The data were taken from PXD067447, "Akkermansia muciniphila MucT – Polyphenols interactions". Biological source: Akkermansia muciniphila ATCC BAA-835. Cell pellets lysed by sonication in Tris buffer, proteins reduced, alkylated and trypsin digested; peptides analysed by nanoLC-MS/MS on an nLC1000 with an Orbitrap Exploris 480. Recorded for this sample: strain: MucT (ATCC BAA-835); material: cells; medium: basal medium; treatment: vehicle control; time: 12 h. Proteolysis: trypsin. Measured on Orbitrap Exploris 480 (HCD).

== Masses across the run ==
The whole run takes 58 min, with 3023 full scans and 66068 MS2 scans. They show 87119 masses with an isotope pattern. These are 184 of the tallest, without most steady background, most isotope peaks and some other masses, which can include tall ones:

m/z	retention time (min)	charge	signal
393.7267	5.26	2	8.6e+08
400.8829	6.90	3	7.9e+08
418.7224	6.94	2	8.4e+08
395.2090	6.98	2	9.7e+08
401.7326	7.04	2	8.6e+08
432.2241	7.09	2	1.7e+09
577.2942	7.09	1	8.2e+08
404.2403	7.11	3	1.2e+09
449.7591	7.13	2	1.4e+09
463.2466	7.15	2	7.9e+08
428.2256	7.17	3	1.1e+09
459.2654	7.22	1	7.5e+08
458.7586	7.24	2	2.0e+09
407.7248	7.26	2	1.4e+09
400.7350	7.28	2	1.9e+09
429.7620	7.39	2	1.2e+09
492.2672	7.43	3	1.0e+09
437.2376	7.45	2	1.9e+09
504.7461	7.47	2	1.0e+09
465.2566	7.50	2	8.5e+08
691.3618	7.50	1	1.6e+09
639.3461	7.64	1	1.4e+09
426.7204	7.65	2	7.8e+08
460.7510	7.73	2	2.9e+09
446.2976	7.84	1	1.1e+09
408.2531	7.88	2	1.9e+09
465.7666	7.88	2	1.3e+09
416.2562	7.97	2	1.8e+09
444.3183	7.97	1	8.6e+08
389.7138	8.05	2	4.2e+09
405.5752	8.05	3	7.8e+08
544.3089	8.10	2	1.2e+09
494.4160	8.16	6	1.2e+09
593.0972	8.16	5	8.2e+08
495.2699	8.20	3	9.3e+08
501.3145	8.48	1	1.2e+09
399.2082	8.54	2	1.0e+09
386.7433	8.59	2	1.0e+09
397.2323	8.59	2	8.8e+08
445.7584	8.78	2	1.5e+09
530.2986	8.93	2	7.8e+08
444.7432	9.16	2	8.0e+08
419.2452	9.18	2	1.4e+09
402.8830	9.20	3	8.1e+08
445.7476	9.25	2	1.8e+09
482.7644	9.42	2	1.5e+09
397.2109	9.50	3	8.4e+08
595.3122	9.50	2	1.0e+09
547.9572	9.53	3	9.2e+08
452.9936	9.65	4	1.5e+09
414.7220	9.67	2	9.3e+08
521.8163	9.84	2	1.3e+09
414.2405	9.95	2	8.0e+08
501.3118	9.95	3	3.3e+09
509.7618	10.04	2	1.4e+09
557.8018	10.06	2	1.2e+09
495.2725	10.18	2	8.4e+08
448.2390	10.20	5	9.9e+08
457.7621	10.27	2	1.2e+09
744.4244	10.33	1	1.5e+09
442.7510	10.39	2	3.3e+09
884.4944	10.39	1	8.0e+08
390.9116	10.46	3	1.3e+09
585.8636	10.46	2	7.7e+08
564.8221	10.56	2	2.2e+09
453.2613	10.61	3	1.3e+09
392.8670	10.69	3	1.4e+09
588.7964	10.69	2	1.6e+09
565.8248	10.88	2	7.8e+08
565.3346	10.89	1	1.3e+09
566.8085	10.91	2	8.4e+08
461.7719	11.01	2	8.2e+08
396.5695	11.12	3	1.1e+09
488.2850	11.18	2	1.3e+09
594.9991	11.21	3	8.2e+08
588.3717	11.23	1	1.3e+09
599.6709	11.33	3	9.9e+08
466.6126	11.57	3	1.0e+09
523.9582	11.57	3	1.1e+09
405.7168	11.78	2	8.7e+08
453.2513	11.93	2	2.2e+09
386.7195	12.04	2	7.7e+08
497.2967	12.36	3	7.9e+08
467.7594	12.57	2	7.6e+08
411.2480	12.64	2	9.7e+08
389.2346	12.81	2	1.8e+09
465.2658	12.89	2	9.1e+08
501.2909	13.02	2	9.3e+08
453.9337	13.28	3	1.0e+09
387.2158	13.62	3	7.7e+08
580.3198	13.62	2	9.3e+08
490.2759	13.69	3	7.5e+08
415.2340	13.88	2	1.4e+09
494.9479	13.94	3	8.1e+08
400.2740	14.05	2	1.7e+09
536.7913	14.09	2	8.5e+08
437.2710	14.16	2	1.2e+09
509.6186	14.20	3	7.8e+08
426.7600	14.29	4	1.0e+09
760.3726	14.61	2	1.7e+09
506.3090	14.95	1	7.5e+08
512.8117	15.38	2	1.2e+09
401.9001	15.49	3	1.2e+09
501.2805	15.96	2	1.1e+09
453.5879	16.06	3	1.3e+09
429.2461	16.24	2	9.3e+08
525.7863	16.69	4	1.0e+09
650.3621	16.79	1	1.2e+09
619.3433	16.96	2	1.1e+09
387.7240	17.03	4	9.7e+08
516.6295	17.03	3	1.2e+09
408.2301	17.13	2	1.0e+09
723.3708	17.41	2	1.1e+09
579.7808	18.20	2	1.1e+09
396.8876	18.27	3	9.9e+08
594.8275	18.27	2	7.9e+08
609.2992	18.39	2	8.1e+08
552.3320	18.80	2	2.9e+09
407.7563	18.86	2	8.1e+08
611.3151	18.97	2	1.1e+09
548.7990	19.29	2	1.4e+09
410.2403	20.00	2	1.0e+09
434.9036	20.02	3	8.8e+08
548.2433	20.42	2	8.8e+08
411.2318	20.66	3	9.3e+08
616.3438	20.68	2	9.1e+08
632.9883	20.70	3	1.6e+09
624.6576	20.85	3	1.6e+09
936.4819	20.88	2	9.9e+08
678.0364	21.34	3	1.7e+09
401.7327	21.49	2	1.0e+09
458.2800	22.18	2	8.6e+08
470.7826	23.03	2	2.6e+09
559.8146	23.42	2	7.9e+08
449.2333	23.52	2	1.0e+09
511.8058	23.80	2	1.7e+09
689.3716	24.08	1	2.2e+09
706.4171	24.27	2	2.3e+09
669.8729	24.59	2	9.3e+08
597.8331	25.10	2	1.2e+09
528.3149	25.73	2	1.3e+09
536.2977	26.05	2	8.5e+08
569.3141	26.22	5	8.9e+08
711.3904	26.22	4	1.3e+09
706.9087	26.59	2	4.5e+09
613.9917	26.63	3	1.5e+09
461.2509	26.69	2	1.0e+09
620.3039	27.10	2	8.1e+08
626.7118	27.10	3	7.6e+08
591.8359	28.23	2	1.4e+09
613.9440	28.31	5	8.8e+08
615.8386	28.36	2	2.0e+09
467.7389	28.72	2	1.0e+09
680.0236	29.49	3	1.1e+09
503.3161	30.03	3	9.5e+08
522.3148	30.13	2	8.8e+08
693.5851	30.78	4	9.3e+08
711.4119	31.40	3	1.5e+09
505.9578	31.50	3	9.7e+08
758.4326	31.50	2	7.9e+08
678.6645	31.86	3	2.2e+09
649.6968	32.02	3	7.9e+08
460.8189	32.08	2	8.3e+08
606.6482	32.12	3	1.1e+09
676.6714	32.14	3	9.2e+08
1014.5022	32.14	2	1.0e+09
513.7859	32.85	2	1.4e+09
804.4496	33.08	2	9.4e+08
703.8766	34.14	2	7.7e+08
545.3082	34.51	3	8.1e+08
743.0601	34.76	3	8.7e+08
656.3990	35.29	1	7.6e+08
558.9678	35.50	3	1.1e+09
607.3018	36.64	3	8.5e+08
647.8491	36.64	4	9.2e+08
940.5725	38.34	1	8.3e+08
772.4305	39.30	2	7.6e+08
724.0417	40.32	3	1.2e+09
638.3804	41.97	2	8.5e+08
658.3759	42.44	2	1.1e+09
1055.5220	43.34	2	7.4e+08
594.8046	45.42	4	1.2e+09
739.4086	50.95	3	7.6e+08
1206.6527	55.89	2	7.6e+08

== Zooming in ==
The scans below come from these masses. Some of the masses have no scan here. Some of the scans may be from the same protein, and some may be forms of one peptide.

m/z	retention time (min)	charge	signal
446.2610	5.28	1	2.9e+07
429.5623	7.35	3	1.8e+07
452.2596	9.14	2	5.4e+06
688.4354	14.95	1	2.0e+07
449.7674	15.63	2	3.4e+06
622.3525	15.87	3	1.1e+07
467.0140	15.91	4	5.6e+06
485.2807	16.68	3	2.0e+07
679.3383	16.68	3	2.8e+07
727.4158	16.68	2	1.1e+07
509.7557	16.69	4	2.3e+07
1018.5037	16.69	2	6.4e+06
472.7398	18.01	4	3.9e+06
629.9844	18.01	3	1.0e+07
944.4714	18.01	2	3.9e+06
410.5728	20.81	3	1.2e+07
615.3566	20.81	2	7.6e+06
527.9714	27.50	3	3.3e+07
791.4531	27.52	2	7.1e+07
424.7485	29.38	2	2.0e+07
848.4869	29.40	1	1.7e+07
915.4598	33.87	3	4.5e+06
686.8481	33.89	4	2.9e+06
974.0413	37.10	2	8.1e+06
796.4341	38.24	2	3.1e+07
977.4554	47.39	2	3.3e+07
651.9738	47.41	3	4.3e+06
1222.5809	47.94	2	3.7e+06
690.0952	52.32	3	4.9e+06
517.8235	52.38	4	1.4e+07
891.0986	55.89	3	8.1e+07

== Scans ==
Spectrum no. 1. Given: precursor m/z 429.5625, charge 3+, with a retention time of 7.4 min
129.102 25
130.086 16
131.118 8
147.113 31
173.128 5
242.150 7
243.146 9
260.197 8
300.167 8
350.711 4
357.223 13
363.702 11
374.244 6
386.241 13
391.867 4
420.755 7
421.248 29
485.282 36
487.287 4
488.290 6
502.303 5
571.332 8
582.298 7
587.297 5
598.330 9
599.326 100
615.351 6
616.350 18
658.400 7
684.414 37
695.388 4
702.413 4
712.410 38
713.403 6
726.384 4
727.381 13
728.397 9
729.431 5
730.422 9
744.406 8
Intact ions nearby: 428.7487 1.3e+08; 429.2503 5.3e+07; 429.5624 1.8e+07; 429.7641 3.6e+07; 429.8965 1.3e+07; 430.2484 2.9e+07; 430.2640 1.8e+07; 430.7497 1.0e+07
Assignments: 587.30 (y9(2+)) | 391.87 (y9(3+)) | 487.29 (b4-NH3)
Sequence: IHRPEHNLDR, 60%; else LREQAQREEK, 5%
The evidence is split between these peptides.
Source protein: Aminoglycoside phosphotransferase domain-containing protein (Amuc_0030, B2UL88), if the peptide is right
Another precursor seems to contribute: RTVQNLK [z=2] - 147.11 (y1) | 260.20 (y2) | 357.22 (b3) | 485.28 (b4) | 599.33 (b5) | 702.41 (y6) | 712.41 (b6)

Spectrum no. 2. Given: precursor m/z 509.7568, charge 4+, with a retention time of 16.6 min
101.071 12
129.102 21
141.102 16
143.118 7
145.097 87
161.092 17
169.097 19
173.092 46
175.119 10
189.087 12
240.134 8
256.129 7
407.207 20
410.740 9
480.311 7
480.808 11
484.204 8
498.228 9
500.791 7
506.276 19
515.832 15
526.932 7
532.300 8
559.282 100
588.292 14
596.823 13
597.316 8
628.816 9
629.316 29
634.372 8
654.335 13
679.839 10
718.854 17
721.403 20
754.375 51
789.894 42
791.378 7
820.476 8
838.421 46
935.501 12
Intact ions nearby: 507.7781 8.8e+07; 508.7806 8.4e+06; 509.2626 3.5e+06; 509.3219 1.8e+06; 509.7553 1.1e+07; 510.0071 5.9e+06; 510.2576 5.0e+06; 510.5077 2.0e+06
Assignments: 175.12 (y1) | 407.21 (y3) | 506.28 (y4) | 634.37 (y5) | 721.40 (y6) | 820.48 (y7) | 410.74 (y7(2+)) | 935.50 (y8) | 532.30 (y9(2+)) | 596.82 (y10(2+)) | 654.34 (y11(2+)) | 718.85 (y12(2+)) | 754.38 (y13(2+)) | 789.89 (y14(2+)) | 526.93 (y14(3+)) | 838.42 (y15(2+)) | 559.28 (y15(3+)) | 588.29 (y16(3+)) | 173.09 (b2) | 256.13 (b3-H2O) | 145.10 (a2) | 141.10 (int(PA-CO)) | 161.09 (int(TS-CO)) | 169.10 (int(PA)) | 189.09 (int(TS)) | 240.13 (int(PAA)) | 484.20 (int(PAAED))
Sequence: TATSPAAEDEKDVSKVTMR, 99%
Source protein: Aminoglycoside phosphotransferase domain-containing protein (Amuc_0030, B2UL88)

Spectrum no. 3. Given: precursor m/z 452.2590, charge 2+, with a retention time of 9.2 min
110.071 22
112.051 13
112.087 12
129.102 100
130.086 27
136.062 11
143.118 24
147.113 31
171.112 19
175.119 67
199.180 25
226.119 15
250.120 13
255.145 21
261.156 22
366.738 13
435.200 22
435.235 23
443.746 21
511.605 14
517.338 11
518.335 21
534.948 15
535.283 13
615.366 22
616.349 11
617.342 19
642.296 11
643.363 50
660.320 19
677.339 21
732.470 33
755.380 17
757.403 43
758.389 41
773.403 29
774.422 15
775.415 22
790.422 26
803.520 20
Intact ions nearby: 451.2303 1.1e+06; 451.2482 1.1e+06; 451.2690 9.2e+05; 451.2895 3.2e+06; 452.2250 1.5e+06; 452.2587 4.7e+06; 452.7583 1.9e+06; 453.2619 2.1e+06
Assignments: 147.11 (y1) | 261.16 (y2) | 677.34 (y5) | 790.42 (y6) | 643.36 (b5) | 757.40 (b6) | 129.10 (y1-H2O) | 130.09 (y1-NH3) | 660.32 (y5-NH3) | 773.40 (y6-NH3) | 199.18 (a2) | 615.37 (a5) | 443.75 (precursor-NH3(2+)) | 112.09 (imm. R-NH3)
Sequence: IIRMENK, 95%
Source protein: tRNA uridine 5-carboxymethylaminomethyl modification enzyme MnmG (mnmG, B2UQB0)

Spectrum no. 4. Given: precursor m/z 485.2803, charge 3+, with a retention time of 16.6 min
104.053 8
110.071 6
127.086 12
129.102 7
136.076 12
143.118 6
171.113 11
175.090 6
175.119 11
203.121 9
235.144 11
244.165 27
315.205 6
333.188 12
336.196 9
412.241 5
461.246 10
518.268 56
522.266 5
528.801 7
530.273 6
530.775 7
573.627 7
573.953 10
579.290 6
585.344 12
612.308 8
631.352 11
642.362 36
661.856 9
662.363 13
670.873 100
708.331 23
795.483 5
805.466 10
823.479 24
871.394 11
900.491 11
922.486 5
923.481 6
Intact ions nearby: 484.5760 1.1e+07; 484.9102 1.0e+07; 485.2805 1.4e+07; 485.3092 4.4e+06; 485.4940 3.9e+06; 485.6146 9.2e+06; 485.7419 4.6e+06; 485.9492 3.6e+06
Assignments: 175.12 (y1) | 333.19 (y3) | 461.25 (y4) | 518.27 (y5) | 631.35 (y6) | 900.49 (y9) | 528.80 (y10(2+)) | 585.34 (y11(2+)) | 642.36 (y12(2+)) | 670.87 (y13(2+)) | 171.11 (b2) | 823.48 (b8) | 412.24 (b8(2+)) | 662.36 (y13-NH3(2+)) | 805.47 (b8-H2O) | 143.12 (a2) | 795.48 (a8)
Sequence: LGNIRPATIGQASR, 99%
Source protein: tRNA uridine 5-carboxymethylaminomethyl modification enzyme MnmG (mnmG, B2UQB0)

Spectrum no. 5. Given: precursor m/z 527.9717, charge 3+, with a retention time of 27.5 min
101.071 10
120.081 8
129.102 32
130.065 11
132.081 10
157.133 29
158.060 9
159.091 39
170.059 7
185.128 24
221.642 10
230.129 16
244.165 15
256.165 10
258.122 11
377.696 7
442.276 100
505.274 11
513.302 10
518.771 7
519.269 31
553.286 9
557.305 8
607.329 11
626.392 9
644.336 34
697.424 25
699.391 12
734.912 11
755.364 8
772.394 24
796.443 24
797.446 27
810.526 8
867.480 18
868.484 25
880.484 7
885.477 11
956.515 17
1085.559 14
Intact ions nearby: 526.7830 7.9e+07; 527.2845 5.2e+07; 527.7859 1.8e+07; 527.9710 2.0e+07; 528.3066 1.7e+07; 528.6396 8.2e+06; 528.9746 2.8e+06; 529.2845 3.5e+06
Assignments: 442.28 (y4) | 221.64 (y4(2+)) | 557.31 (y5) | 644.34 (y6) | 772.39 (y7) | 885.48 (y8) | 956.52 (y9) | 1085.56 (y10) | 607.33 (y11(2+)) | 699.39 (y13(2+)) | 734.91 (y14(2+)) | 185.13 (b2) | 256.17 (b3) | 626.39 (b6) | 697.42 (b7) | 513.30 (b10(2+)) | 755.36 (y7-NH3) | 377.70 (y7-H2O(2+)) | 157.13 (a2) | 101.07 (imm. Q)
Sequence: LAALKEAIQSDPLGR, 99%
Source protein: Aminoglycoside phosphotransferase domain-containing protein (Amuc_0030, B2UL88)

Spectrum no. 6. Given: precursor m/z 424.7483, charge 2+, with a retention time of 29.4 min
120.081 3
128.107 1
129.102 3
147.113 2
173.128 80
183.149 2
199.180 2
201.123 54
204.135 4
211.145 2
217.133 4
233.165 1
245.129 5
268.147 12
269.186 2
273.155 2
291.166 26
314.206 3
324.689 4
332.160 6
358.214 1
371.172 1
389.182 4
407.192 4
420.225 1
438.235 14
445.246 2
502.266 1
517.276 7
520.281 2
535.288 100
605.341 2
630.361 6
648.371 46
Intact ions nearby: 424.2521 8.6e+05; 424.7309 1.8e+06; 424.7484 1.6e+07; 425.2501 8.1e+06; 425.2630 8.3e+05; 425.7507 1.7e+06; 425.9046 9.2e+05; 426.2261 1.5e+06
Assignments: 147.11 (y1) | 204.14 (y2) | 291.17 (y3) | 438.24 (y4) | 535.29 (y5) | 268.15 (y5(2+)) | 648.37 (y6) | 324.69 (y6(2+)) | 201.12 (b2) | 314.21 (b3) | 129.10 (y1-H2O) | 273.16 (y3-H2O) | 420.23 (y4-H2O) | 517.28 (y5-H2O) | 630.36 (y6-H2O) | 173.13 (a2) | 183.15 (int(LP-CO)) | 211.15 (int(LP)) | 217.13 (int(PF-CO)) | 245.13 (int(PF)) | 332.16 (int(PFS)) | 358.21 (int(LPF)) | 389.18 (int(PFSG)) | 445.25 (int(LPFS)) | 120.08 (imm. F)
Sequence: SLLPFSGK, 99%
Source protein: Aminoglycoside phosphotransferase domain-containing protein (Amuc_0030, B2UL88)

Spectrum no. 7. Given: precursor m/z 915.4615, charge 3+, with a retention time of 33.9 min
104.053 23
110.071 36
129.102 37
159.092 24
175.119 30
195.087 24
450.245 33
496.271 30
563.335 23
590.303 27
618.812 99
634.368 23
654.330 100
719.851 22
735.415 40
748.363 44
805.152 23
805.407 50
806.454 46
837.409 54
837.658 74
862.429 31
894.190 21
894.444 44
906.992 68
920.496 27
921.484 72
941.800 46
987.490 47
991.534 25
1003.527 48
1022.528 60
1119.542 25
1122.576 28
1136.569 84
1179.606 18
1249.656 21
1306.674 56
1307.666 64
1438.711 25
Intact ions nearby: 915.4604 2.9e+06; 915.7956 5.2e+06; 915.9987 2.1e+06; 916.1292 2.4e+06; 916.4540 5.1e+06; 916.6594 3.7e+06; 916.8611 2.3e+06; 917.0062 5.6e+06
Assignments: 175.12 (y1) | 450.25 (y3) | 634.37 (y5) | 735.42 (y6) | 806.45 (y7) | 921.48 (y8) | 1022.53 (y9) | 1136.57 (y10) | 1249.66 (y11) | 1306.67 (y12) | 195.09 (b2) | 920.50 (b8) | 991.53 (b9) | 496.27 (b9(2+)) | 1122.58 (b10) | 1179.61 (b11) | 590.30 (b11(2+)) | 618.81 (b12(2+)) | 1307.67 (b13) | 654.33 (b13(2+)) | 719.85 (b14(2+)) | 748.36 (b15(2+)) | 1119.54 (y10-NH3) | 104.05 (imm. M) | 110.07 (imm. H)
Sequence: GHIVREIDAMGGAMGLNTDATAIQFR, 99%
Source protein: tRNA uridine 5-carboxymethylaminomethyl modification enzyme MnmG (mnmG, B2UQB0)

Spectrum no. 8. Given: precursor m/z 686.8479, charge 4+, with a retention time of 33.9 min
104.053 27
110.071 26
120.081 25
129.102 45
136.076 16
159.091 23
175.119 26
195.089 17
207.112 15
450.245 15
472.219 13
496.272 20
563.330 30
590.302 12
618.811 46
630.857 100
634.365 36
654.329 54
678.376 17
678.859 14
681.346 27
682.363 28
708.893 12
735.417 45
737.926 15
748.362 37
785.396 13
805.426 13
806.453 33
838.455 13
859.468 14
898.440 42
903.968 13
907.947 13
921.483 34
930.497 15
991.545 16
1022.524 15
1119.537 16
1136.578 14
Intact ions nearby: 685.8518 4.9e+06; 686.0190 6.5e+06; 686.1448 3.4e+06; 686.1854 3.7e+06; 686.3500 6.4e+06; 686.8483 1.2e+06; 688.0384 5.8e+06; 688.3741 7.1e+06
Same neutral mass as scan 7, at another charge and at about the same time. Shared peaks include scan 7's y1, y3, y5, y6, y7, y8, y9 and y10.
Assignments: 175.12 (y1) | 450.25 (y3) | 563.33 (y4) | 634.37 (y5) | 735.42 (y6) | 806.45 (y7) | 921.48 (y8) | 1022.52 (y9) | 1136.58 (y10) | 195.09 (b2) | 991.55 (b9) | 496.27 (b9(2+)) | 590.30 (b11(2+)) | 618.81 (b12(2+)) | 654.33 (b13(2+)) | 748.36 (b15(2+)) | 1119.54 (y10-NH3) | 104.05 (imm. M) | 110.07 (imm. H) | 120.08 (imm. F)
Sequence: GHIVREIDAMGGAMGLNTDATAIQFR, 99%
Source protein: tRNA uridine 5-carboxymethylaminomethyl modification enzyme MnmG (mnmG, B2UQB0)

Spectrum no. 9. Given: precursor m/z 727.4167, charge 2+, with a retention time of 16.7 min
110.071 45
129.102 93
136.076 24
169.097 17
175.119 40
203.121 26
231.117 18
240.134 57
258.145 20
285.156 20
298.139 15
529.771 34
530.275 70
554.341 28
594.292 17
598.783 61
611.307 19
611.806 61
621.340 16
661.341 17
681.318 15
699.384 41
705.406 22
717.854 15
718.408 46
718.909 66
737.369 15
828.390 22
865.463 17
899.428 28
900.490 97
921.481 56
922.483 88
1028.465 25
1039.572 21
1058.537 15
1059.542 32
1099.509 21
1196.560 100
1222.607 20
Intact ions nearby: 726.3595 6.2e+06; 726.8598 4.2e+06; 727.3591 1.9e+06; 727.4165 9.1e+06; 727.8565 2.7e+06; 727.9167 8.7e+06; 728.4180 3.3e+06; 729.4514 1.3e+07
Assignments: 175.12 (y1) | 900.49 (y9) | 285.16 (b3) | 554.34 (b5) | 1039.57 (y10-NH3) | 705.41 (b7-NH3) | 718.41 (precursor-H2O(2+)) | 718.91 (precursor-NH3(2+))
Sequence: LGNIRPATIGQASR, 60%
Source protein: tRNA uridine 5-carboxymethylaminomethyl modification enzyme MnmG (mnmG, B2UQB0), if the peptide is right
Another precursor seems to contribute: KEPAEAFDQYQK [z=2] - 258.15 (b2) | 681.32 (y5) | 828.39 (y6) | 899.43 (y7) | 1028.47 (y8) | 1099.51 (y9) | 1196.56 (y10)

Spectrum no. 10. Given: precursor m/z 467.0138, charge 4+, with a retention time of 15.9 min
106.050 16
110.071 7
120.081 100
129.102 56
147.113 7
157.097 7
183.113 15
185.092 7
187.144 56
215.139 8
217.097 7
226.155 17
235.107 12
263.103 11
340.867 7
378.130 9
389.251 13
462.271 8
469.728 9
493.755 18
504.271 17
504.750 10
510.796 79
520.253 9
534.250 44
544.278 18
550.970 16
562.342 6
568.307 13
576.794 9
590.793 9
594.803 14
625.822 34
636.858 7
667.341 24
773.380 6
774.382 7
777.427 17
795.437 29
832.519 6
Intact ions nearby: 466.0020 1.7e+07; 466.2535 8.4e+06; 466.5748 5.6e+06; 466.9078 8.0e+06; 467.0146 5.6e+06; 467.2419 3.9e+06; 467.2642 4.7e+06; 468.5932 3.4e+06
Assignments: 147.11 (y1) | 832.52 (y7) | 562.34 (y9(2+)) | 777.43 (y13(2+)) | 550.97 (y14(3+)) | 215.14 (b2) | 129.10 (y1-H2O) | 576.79 (b10-H2O(2+)) | 187.14 (a2) | 110.07 (imm. H)
Sequence: TIPSDIDYKHVHALKK, 90%
Source protein: tRNA uridine 5-carboxymethylaminomethyl modification enzyme MnmG (mnmG, B2UQB0)

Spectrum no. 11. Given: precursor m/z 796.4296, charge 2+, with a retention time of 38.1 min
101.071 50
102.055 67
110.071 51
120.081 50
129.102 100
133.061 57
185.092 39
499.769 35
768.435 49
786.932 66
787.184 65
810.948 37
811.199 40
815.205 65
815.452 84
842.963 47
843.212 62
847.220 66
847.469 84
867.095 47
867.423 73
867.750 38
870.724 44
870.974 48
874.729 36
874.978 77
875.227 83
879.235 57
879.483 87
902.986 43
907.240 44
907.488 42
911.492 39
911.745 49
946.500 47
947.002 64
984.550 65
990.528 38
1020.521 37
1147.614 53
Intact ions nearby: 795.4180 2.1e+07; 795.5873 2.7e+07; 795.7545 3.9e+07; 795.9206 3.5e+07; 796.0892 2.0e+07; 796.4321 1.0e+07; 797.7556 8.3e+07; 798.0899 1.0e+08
Assignments: 984.55 (y10) | 1147.61 (y11) | 102.06 (imm. E) | 120.08 (imm. F)
Sequence: FSPLYSGIIEGVGPR, 60%
Source protein: tRNA uridine 5-carboxymethylaminomethyl modification enzyme MnmG (mnmG, B2UQB0), if the peptide is right

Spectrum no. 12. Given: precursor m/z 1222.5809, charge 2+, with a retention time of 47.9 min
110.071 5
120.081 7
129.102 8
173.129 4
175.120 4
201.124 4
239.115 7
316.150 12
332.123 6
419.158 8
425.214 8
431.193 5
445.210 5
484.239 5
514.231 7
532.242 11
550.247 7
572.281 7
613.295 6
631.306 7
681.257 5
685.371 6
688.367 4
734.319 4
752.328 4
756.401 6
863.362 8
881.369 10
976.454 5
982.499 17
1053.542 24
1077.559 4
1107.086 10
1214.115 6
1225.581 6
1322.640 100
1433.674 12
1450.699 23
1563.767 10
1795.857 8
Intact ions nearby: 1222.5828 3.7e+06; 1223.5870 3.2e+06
Assignments: 175.12 (y1) | 425.21 (y3) | 572.28 (y4) | 685.37 (y5) | 756.40 (y6) | 982.50 (y8) | 1053.54 (y9) | 1225.58 (y11) | 613.30 (y11(2+)) | 1322.64 (y12) | 1450.70 (y13) | 1563.77 (y14) | 1795.86 (y16) | 201.12 (b2) | 316.15 (b3) | 550.25 (b5) | 752.33 (b7) | 881.37 (b8) | 1433.67 (y13-NH3) | 445.21 (b4-H2O) | 532.24 (b5-H2O) | 631.31 (b6-H2O) | 734.32 (b7-H2O) | 863.36 (b8-H2O) | 976.45 (b9-H2O) | 173.13 (a2) | 419.16 (int(SVCE)) | 120.08 (imm. F)
Sequence: SIDFSVCEIQPGDAPEALFSYR, 99%
Source protein: tRNA uridine 5-carboxymethylaminomethyl modification enzyme MnmG (mnmG, B2UQB0)

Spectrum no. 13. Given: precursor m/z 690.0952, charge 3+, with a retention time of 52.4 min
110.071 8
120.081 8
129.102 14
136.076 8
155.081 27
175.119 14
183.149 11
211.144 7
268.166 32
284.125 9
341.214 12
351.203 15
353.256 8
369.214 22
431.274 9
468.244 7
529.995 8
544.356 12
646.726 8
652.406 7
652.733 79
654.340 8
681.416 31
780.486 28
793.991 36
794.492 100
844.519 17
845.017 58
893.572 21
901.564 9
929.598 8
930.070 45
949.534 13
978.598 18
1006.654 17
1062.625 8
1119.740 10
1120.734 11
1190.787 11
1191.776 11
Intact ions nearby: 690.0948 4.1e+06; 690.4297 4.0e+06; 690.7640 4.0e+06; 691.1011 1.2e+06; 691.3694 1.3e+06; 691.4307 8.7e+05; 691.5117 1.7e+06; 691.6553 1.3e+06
Assignments: 175.12 (y1) | 431.27 (y3) | 544.36 (y4) | 681.42 (y5) | 341.21 (y5(2+)) | 780.49 (y6) | 893.57 (y7) | 1006.65 (y8) | 1119.74 (y9) | 1190.79 (y10) | 793.99 (y14(2+)) | 844.52 (y15(2+)) | 211.14 (b2) | 268.17 (b3) | 949.53 (b10) | 1062.63 (b11) | 183.15 (a2) | 284.13 (int(PAD)) | 369.21 (int(PGIT)) | 468.24 (int(PADIA)) | 110.07 (imm. H) | 1120.73 (y9 iso1)
Sequence: IPGITPADIALLLVHLQKR, 99%
Source protein: tRNA uridine 5-carboxymethylaminomethyl modification enzyme MnmG (mnmG, B2UQB0)

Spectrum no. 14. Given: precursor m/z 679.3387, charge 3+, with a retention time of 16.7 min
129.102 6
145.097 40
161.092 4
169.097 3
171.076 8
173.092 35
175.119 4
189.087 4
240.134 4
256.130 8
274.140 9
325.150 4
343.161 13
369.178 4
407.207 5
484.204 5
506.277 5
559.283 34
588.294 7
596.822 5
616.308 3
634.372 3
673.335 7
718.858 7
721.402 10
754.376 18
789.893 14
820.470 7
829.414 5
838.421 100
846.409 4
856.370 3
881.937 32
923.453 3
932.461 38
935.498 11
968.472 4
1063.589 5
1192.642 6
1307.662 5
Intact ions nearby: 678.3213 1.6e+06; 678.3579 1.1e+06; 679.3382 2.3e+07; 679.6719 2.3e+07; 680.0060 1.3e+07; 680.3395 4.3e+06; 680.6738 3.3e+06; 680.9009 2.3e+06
Same neutral mass as scan 2, in a different charge state and at about the same time. Shared peaks include scan 2's y7, y8, y10(2+), y12(2+), y13(2+), y14(2+), y15(2+) and y16(3+).
Assignments: 175.12 (y1) | 407.21 (y3) | 506.28 (y4) | 634.37 (y5) | 721.40 (y6) | 820.47 (y7) | 935.50 (y8) | 1063.59 (y9) | 1192.64 (y10) | 596.82 (y10(2+)) | 1307.66 (y11) | 718.86 (y12(2+)) | 754.38 (y13(2+)) | 789.89 (y14(2+)) | 838.42 (y15(2+)) | 881.94 (y16(2+)) | 588.29 (y16(3+)) | 932.46 (y17(2+)) | 173.09 (b2) | 274.14 (b3) | 829.41 (y15-H2O(2+)) | 923.45 (y17-H2O(2+)) | 256.13 (b3-H2O) | 343.16 (b4-H2O) | 145.10 (a2) | 673.34 (precursor-H2O(3+)) | 161.09 (int(TS-CO)) | 169.10 (int(PA)) | 171.08 (int(TS-H2O)) | 189.09 (int(TS)) | 240.13 (int(PAA)) | 369.18 (int(PAAE)) | 484.20 (int(PAAED))
Sequence: TATSPAAEDEKDVSKVTMR, 99%
Source protein: Aminoglycoside phosphotransferase domain-containing protein (Amuc_0030, B2UL88)

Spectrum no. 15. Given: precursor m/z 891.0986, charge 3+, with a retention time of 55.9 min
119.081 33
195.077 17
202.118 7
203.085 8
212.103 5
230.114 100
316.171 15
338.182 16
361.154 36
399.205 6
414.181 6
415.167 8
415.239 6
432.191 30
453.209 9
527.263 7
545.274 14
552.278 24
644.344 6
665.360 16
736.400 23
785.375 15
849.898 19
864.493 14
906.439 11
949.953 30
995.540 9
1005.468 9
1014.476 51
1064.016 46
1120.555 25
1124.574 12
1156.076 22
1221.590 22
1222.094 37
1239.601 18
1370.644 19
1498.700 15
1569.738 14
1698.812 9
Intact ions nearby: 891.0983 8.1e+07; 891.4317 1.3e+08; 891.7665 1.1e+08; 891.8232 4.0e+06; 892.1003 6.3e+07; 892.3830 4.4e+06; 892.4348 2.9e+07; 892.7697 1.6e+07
Assignments: 338.18 (y2) | 453.21 (y3) | 552.28 (y4) | 665.36 (y5) | 736.40 (y6) | 864.49 (y7) | 995.54 (y8) | 1124.57 (y9) | 1239.60 (y10) | 1370.64 (y11) | 1498.70 (y12) | 1569.74 (y13) | 785.38 (y13(2+)) | 849.90 (y14(2+)) | 906.44 (y15(2+)) | 949.95 (y16(2+)) | 1014.48 (y17(2+)) | 1064.02 (y18(2+)) | 1120.56 (y19(2+)) | 1156.08 (y20(2+)) | 1221.59 (y21(2+)) | 230.11 (b2) | 361.15 (b3) | 432.19 (b4) | 545.27 (b5) | 644.34 (b6) | 1005.47 (y17-H2O(2+)) | 212.10 (b2-H2O) | 414.18 (b4-H2O) | 415.17 (b4-NH3) | 527.26 (b5-H2O) | 202.12 (a2) | 203.09 (int(MA)) | 316.17 (int(MAL)) | 415.24 (int(MALV)) | 1222.09 (y21(2+) iso1)
Sequence: TQMALVESIEAQMDEMKAIVDRY, 99%
Source protein: Aminoglycoside phosphotransferase domain-containing protein (Amuc_0030, B2UL88)

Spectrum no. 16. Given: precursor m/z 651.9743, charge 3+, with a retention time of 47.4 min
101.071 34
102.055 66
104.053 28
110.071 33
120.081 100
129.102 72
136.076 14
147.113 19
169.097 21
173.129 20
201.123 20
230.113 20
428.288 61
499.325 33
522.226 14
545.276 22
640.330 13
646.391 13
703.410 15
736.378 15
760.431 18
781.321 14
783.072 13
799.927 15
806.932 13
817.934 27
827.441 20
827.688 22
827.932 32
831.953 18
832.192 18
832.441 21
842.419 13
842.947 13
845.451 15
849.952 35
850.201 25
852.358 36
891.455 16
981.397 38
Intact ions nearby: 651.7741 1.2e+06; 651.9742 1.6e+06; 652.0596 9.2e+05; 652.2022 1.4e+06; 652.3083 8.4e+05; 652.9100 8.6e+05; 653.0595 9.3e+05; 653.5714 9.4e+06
Relative to scan 15, the neutral mass is about 717.37 Da lighter. The peaks in common include that scan's b2 and b5. Moved by the same mass: scan 15's y10 to 522.23 (y4 here), y12 to 781.32 (y6 here), y13 to 852.36 (y7 here).
Assignments: 147.11 (y1) | 522.23 (y4) | 781.32 (y6) | 852.36 (y7) | 981.40 (y8) | 230.11 (b2) | 545.28 (b5) | 129.10 (y1-H2O) | 842.42 (b8-H2O) | 101.07 (imm. Q) | 102.06 (imm. E) | 104.05 (imm. M)
Sequence: TQMALVESIEAQMDEMK, 90%
Source protein: Aminoglycoside phosphotransferase domain-containing protein (Amuc_0030, B2UL88)

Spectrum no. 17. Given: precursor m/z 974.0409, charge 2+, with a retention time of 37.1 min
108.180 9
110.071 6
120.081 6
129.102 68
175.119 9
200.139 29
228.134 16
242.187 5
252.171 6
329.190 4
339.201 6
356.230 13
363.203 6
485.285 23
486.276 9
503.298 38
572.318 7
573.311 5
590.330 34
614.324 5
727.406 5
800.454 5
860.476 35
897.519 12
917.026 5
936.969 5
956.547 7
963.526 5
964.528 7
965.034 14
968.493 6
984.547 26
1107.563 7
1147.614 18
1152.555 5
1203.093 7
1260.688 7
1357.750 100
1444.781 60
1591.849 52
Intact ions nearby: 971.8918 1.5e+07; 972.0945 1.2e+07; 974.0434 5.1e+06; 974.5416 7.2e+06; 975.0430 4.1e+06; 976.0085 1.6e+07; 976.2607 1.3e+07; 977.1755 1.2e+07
Assignments: 175.12 (y1) | 329.19 (y3) | 485.29 (y5) | 614.32 (y6) | 727.41 (y7) | 897.52 (y9) | 984.55 (y10) | 1147.61 (y11) | 1260.69 (y12) | 1357.75 (y13) | 1444.78 (y14) | 1591.85 (y15) | 860.48 (y16(2+)) | 917.03 (y17(2+)) | 228.13 (b2) | 356.23 (b3) | 503.30 (b4) | 590.33 (b5) | 963.53 (b8) | 339.20 (b3-NH3) | 486.28 (b4-NH3) | 572.32 (b5-H2O) | 573.31 (b5-NH3) | 200.14 (a2) | 965.03 (precursor-H2O(2+)) | 242.19 (int(LK)) | 363.20 (int(KFS)) | 120.08 (imm. F)
Sequence: NLKFSPLYSGIIEGVGPR, 99%
Source protein: tRNA uridine 5-carboxymethylaminomethyl modification enzyme MnmG (mnmG, B2UQB0)

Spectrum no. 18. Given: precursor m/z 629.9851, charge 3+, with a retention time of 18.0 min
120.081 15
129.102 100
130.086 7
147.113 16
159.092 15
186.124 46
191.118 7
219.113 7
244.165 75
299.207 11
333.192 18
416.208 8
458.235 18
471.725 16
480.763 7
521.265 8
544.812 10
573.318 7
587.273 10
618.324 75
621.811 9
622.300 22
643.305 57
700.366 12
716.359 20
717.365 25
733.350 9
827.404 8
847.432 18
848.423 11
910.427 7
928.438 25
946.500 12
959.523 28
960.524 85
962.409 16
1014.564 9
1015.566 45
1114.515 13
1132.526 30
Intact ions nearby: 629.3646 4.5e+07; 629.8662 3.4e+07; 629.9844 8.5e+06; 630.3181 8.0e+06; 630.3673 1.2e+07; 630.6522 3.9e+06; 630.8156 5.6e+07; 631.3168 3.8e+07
Assignments: 458.24 (y4) | 587.27 (y5) | 700.37 (y6) | 847.43 (y7) | 946.50 (y8) | 219.11 (b2) | 471.73 (b8(2+)) | 521.27 (b9(2+)) | 191.12 (a2) | 120.08 (imm. F)
Sequence: FAEKNSHQVFLEPEGR, 90%
Source protein: tRNA uridine 5-carboxymethylaminomethyl modification enzyme MnmG (mnmG, B2UQB0)
Another precursor seems to contribute: KGINDDPSTWK [z=2] - 147.11 (y1) | 186.12 (b2) | 299.21 (b3) | 333.19 (y2) | 618.32 (y5) | 643.31 (b6) | 733.35 (y6) | 928.44 (b9) | 1114.52 (b10) | 1132.53 (y10)

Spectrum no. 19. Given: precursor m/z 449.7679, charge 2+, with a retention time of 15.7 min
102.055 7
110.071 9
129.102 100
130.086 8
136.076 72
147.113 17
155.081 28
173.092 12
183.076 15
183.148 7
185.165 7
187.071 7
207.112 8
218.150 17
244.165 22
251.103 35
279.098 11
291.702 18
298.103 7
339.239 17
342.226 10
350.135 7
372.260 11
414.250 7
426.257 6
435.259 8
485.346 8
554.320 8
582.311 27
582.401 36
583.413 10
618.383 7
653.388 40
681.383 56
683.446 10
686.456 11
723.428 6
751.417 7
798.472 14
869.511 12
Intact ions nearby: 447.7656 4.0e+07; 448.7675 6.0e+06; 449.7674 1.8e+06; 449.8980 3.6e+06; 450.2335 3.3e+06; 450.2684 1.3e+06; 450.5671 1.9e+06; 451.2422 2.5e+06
Assignments: 218.15 (y2) | 582.31 (b5) | 681.38 (b6) | 554.32 (a5) | 653.39 (a6)
Sequence: RPAWAVKA, 30%
Source protein: Peptidase M22 glycoprotease (Amuc_1571, B2ULK5), if the peptide is right
Another precursor seems to contribute: EADYADTPLKPK [z=3] - 147.11 (y1) | 244.17 (y2) | 372.26 (y3) | 485.35 (y4) | 582.40 (y5) | 683.45 (y6) | 798.47 (y7) | 869.51 (y8)

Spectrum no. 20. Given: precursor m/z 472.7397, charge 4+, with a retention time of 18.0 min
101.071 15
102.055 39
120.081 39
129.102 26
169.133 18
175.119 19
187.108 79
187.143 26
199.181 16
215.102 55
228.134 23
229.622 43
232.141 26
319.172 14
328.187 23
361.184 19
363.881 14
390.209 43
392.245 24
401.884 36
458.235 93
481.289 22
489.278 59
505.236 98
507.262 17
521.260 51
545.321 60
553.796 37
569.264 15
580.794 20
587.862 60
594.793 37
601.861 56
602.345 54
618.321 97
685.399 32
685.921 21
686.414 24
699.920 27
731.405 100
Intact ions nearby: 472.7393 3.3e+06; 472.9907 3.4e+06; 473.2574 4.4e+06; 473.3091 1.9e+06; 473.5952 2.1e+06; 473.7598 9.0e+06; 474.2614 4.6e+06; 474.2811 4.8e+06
Assignments: 175.12 (y1) | 232.14 (y2) | 361.18 (y3) | 458.24 (y4) | 229.62 (y4(2+)) | 521.26 (b9(2+)) | 594.79 (b10(2+)) | 569.26 (y5-H2O) | 101.07 (imm. Q) | 102.06 (imm. E) | 120.08 (imm. F)
Sequence: FAEKNSHQVFLEPEGR, 90%
Source protein: tRNA uridine 5-carboxymethylaminomethyl modification enzyme MnmG (mnmG, B2UQB0)

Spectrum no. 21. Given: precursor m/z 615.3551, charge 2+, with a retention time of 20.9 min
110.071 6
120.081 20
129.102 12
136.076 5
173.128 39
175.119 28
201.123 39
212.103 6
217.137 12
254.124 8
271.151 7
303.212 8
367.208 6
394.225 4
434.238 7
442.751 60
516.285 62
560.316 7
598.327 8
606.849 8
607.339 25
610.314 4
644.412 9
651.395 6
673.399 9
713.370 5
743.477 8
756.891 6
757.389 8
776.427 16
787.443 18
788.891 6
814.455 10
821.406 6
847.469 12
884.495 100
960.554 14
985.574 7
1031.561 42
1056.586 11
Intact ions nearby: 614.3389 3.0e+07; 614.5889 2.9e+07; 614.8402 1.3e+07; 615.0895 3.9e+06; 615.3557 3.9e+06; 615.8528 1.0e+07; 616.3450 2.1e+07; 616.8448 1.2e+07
Assignments: 175.12 (y1) | 303.21 (y2) | 644.41 (y5) | 743.48 (y6) | 985.57 (y8) | 217.14 (a2) | 606.85 (precursor-NH3(2+))
Sequence: MLNQVVELKR, 90%
Source protein: FeS assembly SUF system protein SufT (Amuc_1600, B2ULN3)
Another precursor seems to contribute: TVFPNLQEKR [z=2] - 201.12 (b2) | 560.32 (y4) | 673.40 (y5) | 787.44 (y6) | 884.50 (y7) | 1031.56 (y8)

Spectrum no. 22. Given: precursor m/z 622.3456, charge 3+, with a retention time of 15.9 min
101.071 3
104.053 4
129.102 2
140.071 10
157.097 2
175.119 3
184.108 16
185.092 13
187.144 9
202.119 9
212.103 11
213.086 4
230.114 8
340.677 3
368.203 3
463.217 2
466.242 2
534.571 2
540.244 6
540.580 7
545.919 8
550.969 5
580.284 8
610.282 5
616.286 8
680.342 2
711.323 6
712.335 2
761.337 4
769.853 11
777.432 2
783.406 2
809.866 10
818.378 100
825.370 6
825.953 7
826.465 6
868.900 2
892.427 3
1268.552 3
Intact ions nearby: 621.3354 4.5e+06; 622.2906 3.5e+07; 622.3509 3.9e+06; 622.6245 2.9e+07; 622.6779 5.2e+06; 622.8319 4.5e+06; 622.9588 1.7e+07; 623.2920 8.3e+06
Assignments: 777.43 (y13(2+)) | 825.95 (y14(2+)) | 550.97 (y14(3+)) | 129.10 (y1-H2O) | 187.14 (a2)
Sequence: TIPSDIDYKHVHALKK, 60%
Source protein: tRNA uridine 5-carboxymethylaminomethyl modification enzyme MnmG (mnmG, B2UQB0), if the peptide is right
Another precursor seems to contribute: QTPGGRPTNMNMNQYR [z=3] - 175.12 (y1) | 230.11 (b2) | 466.24 (y3) | 580.28 (y4) | 711.32 (y5) | 825.37 (y6) | 1268.55 (y10)

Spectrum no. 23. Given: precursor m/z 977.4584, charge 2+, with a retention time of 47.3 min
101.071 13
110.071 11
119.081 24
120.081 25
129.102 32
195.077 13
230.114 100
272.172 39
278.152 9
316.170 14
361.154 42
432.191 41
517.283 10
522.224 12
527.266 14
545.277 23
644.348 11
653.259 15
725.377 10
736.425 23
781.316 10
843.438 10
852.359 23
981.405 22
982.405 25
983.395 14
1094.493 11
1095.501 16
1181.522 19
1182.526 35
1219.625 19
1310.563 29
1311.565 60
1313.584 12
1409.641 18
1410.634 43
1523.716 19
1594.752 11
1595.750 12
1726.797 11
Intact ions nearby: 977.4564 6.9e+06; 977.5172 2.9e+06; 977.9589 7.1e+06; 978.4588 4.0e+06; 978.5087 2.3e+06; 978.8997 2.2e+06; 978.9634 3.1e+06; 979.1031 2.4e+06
The same neutral mass as scan 16, at another charge and at about the same time. Shared peaks include scan 16's b2, b5, y4, y6, y7 and y8.
Assignments: 278.15 (y2) | 522.22 (y4) | 653.26 (y5) | 781.32 (y6) | 852.36 (y7) | 981.41 (y8) | 1094.49 (y9) | 1181.52 (y10) | 1310.56 (y11) | 1409.64 (y12) | 230.11 (b2) | 361.15 (b3) | 432.19 (b4) | 545.28 (b5) | 644.35 (b6) | 129.10 (y1-H2O) | 527.27 (b5-H2O) | 517.28 (a5) | 316.17 (int(MAL)) | 101.07 (imm. Q) | 982.41 (y8 iso1)
Sequence: TQMALVESIEAQMDEMK, 99%
Source protein: Aminoglycoside phosphotransferase domain-containing protein (Amuc_0030, B2UL88)

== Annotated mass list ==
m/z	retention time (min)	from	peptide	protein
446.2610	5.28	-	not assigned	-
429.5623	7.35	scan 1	IHRPEHNLDR (uncertain)	Aminoglycoside phosphotransferase domain-containing protein (B2UL88), if the peptide is right
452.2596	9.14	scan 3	IIRMENK	mnmG
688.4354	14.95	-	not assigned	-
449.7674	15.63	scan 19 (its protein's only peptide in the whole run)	RPAWAVKA (only a guess)	Peptidase M22 glycoprotease (B2ULK5), if the peptide is right (rests on one peptide)
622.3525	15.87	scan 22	TIPSDIDYKHVHALKK (uncertain)	mnmG, if the peptide is right
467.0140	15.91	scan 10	TIPSDIDYKHVHALKK	mnmG
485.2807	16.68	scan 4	LGNIRPATIGQASR	mnmG
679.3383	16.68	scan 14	TATSPAAEDEKDVSKVTMR	Aminoglycoside phosphotransferase domain-containing protein (B2UL88)
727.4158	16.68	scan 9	LGNIRPATIGQASR (uncertain)	mnmG, if the peptide is right
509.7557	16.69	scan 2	TATSPAAEDEKDVSKVTMR	Aminoglycoside phosphotransferase domain-containing protein (B2UL88)
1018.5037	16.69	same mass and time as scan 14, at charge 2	TATSPAAEDEKDVSKVTMR	Aminoglycoside phosphotransferase domain-containing protein (B2UL88)
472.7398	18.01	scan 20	FAEKNSHQVFLEPEGR	mnmG
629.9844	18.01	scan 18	FAEKNSHQVFLEPEGR	mnmG
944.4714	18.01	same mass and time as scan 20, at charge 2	FAEKNSHQVFLEPEGR	mnmG
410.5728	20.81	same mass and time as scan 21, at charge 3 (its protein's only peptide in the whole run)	MLNQVVELKR	FeS assembly SUF system protein SufT (B2ULN3) (rests on one peptide)
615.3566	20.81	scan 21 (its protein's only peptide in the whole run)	MLNQVVELKR	FeS assembly SUF system protein SufT (B2ULN3) (rests on one peptide)
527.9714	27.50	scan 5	LAALKEAIQSDPLGR	Aminoglycoside phosphotransferase domain-containing protein (B2UL88)
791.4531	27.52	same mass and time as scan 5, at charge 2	LAALKEAIQSDPLGR	Aminoglycoside phosphotransferase domain-containing protein (B2UL88)
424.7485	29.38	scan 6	SLLPFSGK	Aminoglycoside phosphotransferase domain-containing protein (B2UL88)
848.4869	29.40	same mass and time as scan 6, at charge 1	SLLPFSGK	Aminoglycoside phosphotransferase domain-containing protein (B2UL88)
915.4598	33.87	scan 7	GHIVREIDAMGGAMGLNTDATAIQFR	mnmG
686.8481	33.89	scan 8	GHIVREIDAMGGAMGLNTDATAIQFR	mnmG
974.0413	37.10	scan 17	NLKFSPLYSGIIEGVGPR	mnmG
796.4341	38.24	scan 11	FSPLYSGIIEGVGPR (uncertain)	mnmG, if the peptide is right
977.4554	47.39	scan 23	TQMALVESIEAQMDEMK	Aminoglycoside phosphotransferase domain-containing protein (B2UL88)
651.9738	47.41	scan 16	TQMALVESIEAQMDEMK	Aminoglycoside phosphotransferase domain-containing protein (B2UL88)
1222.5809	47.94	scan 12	SIDFSVCEIQPGDAPEALFSYR	mnmG
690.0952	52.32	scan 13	IPGITPADIALLLVHLQKR	mnmG
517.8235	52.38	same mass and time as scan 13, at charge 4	IPGITPADIALLLVHLQKR	mnmG
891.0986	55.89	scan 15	TQMALVESIEAQMDEMKAIVDRY	Aminoglycoside phosphotransferase domain-containing protein (B2UL88)

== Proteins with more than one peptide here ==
- Scans 2, 5, 6, 14, 15, 16 and 23: 5 peptides of Aminoglycoside phosphotransferase domain-containing protein (Amuc_0030, B2UL88). These scans cover residues 166-180, 257-275, 300-307 and 342-364 of its 364 residues. Scan 1 may belong here too.
- Scans 3, 4, 7, 8, 10, 12, 13, 17, 18 and 20: 8 peptides of tRNA uridine 5-carboxymethylaminomethyl modification enzyme MnmG (mnmG, B2UQB0). These scans cover residues 62-87, 214-235, 281-298, 310-325, 563-585 and 591-623 of its 628 residues. Scans 9, 11 and 22 may belong here too.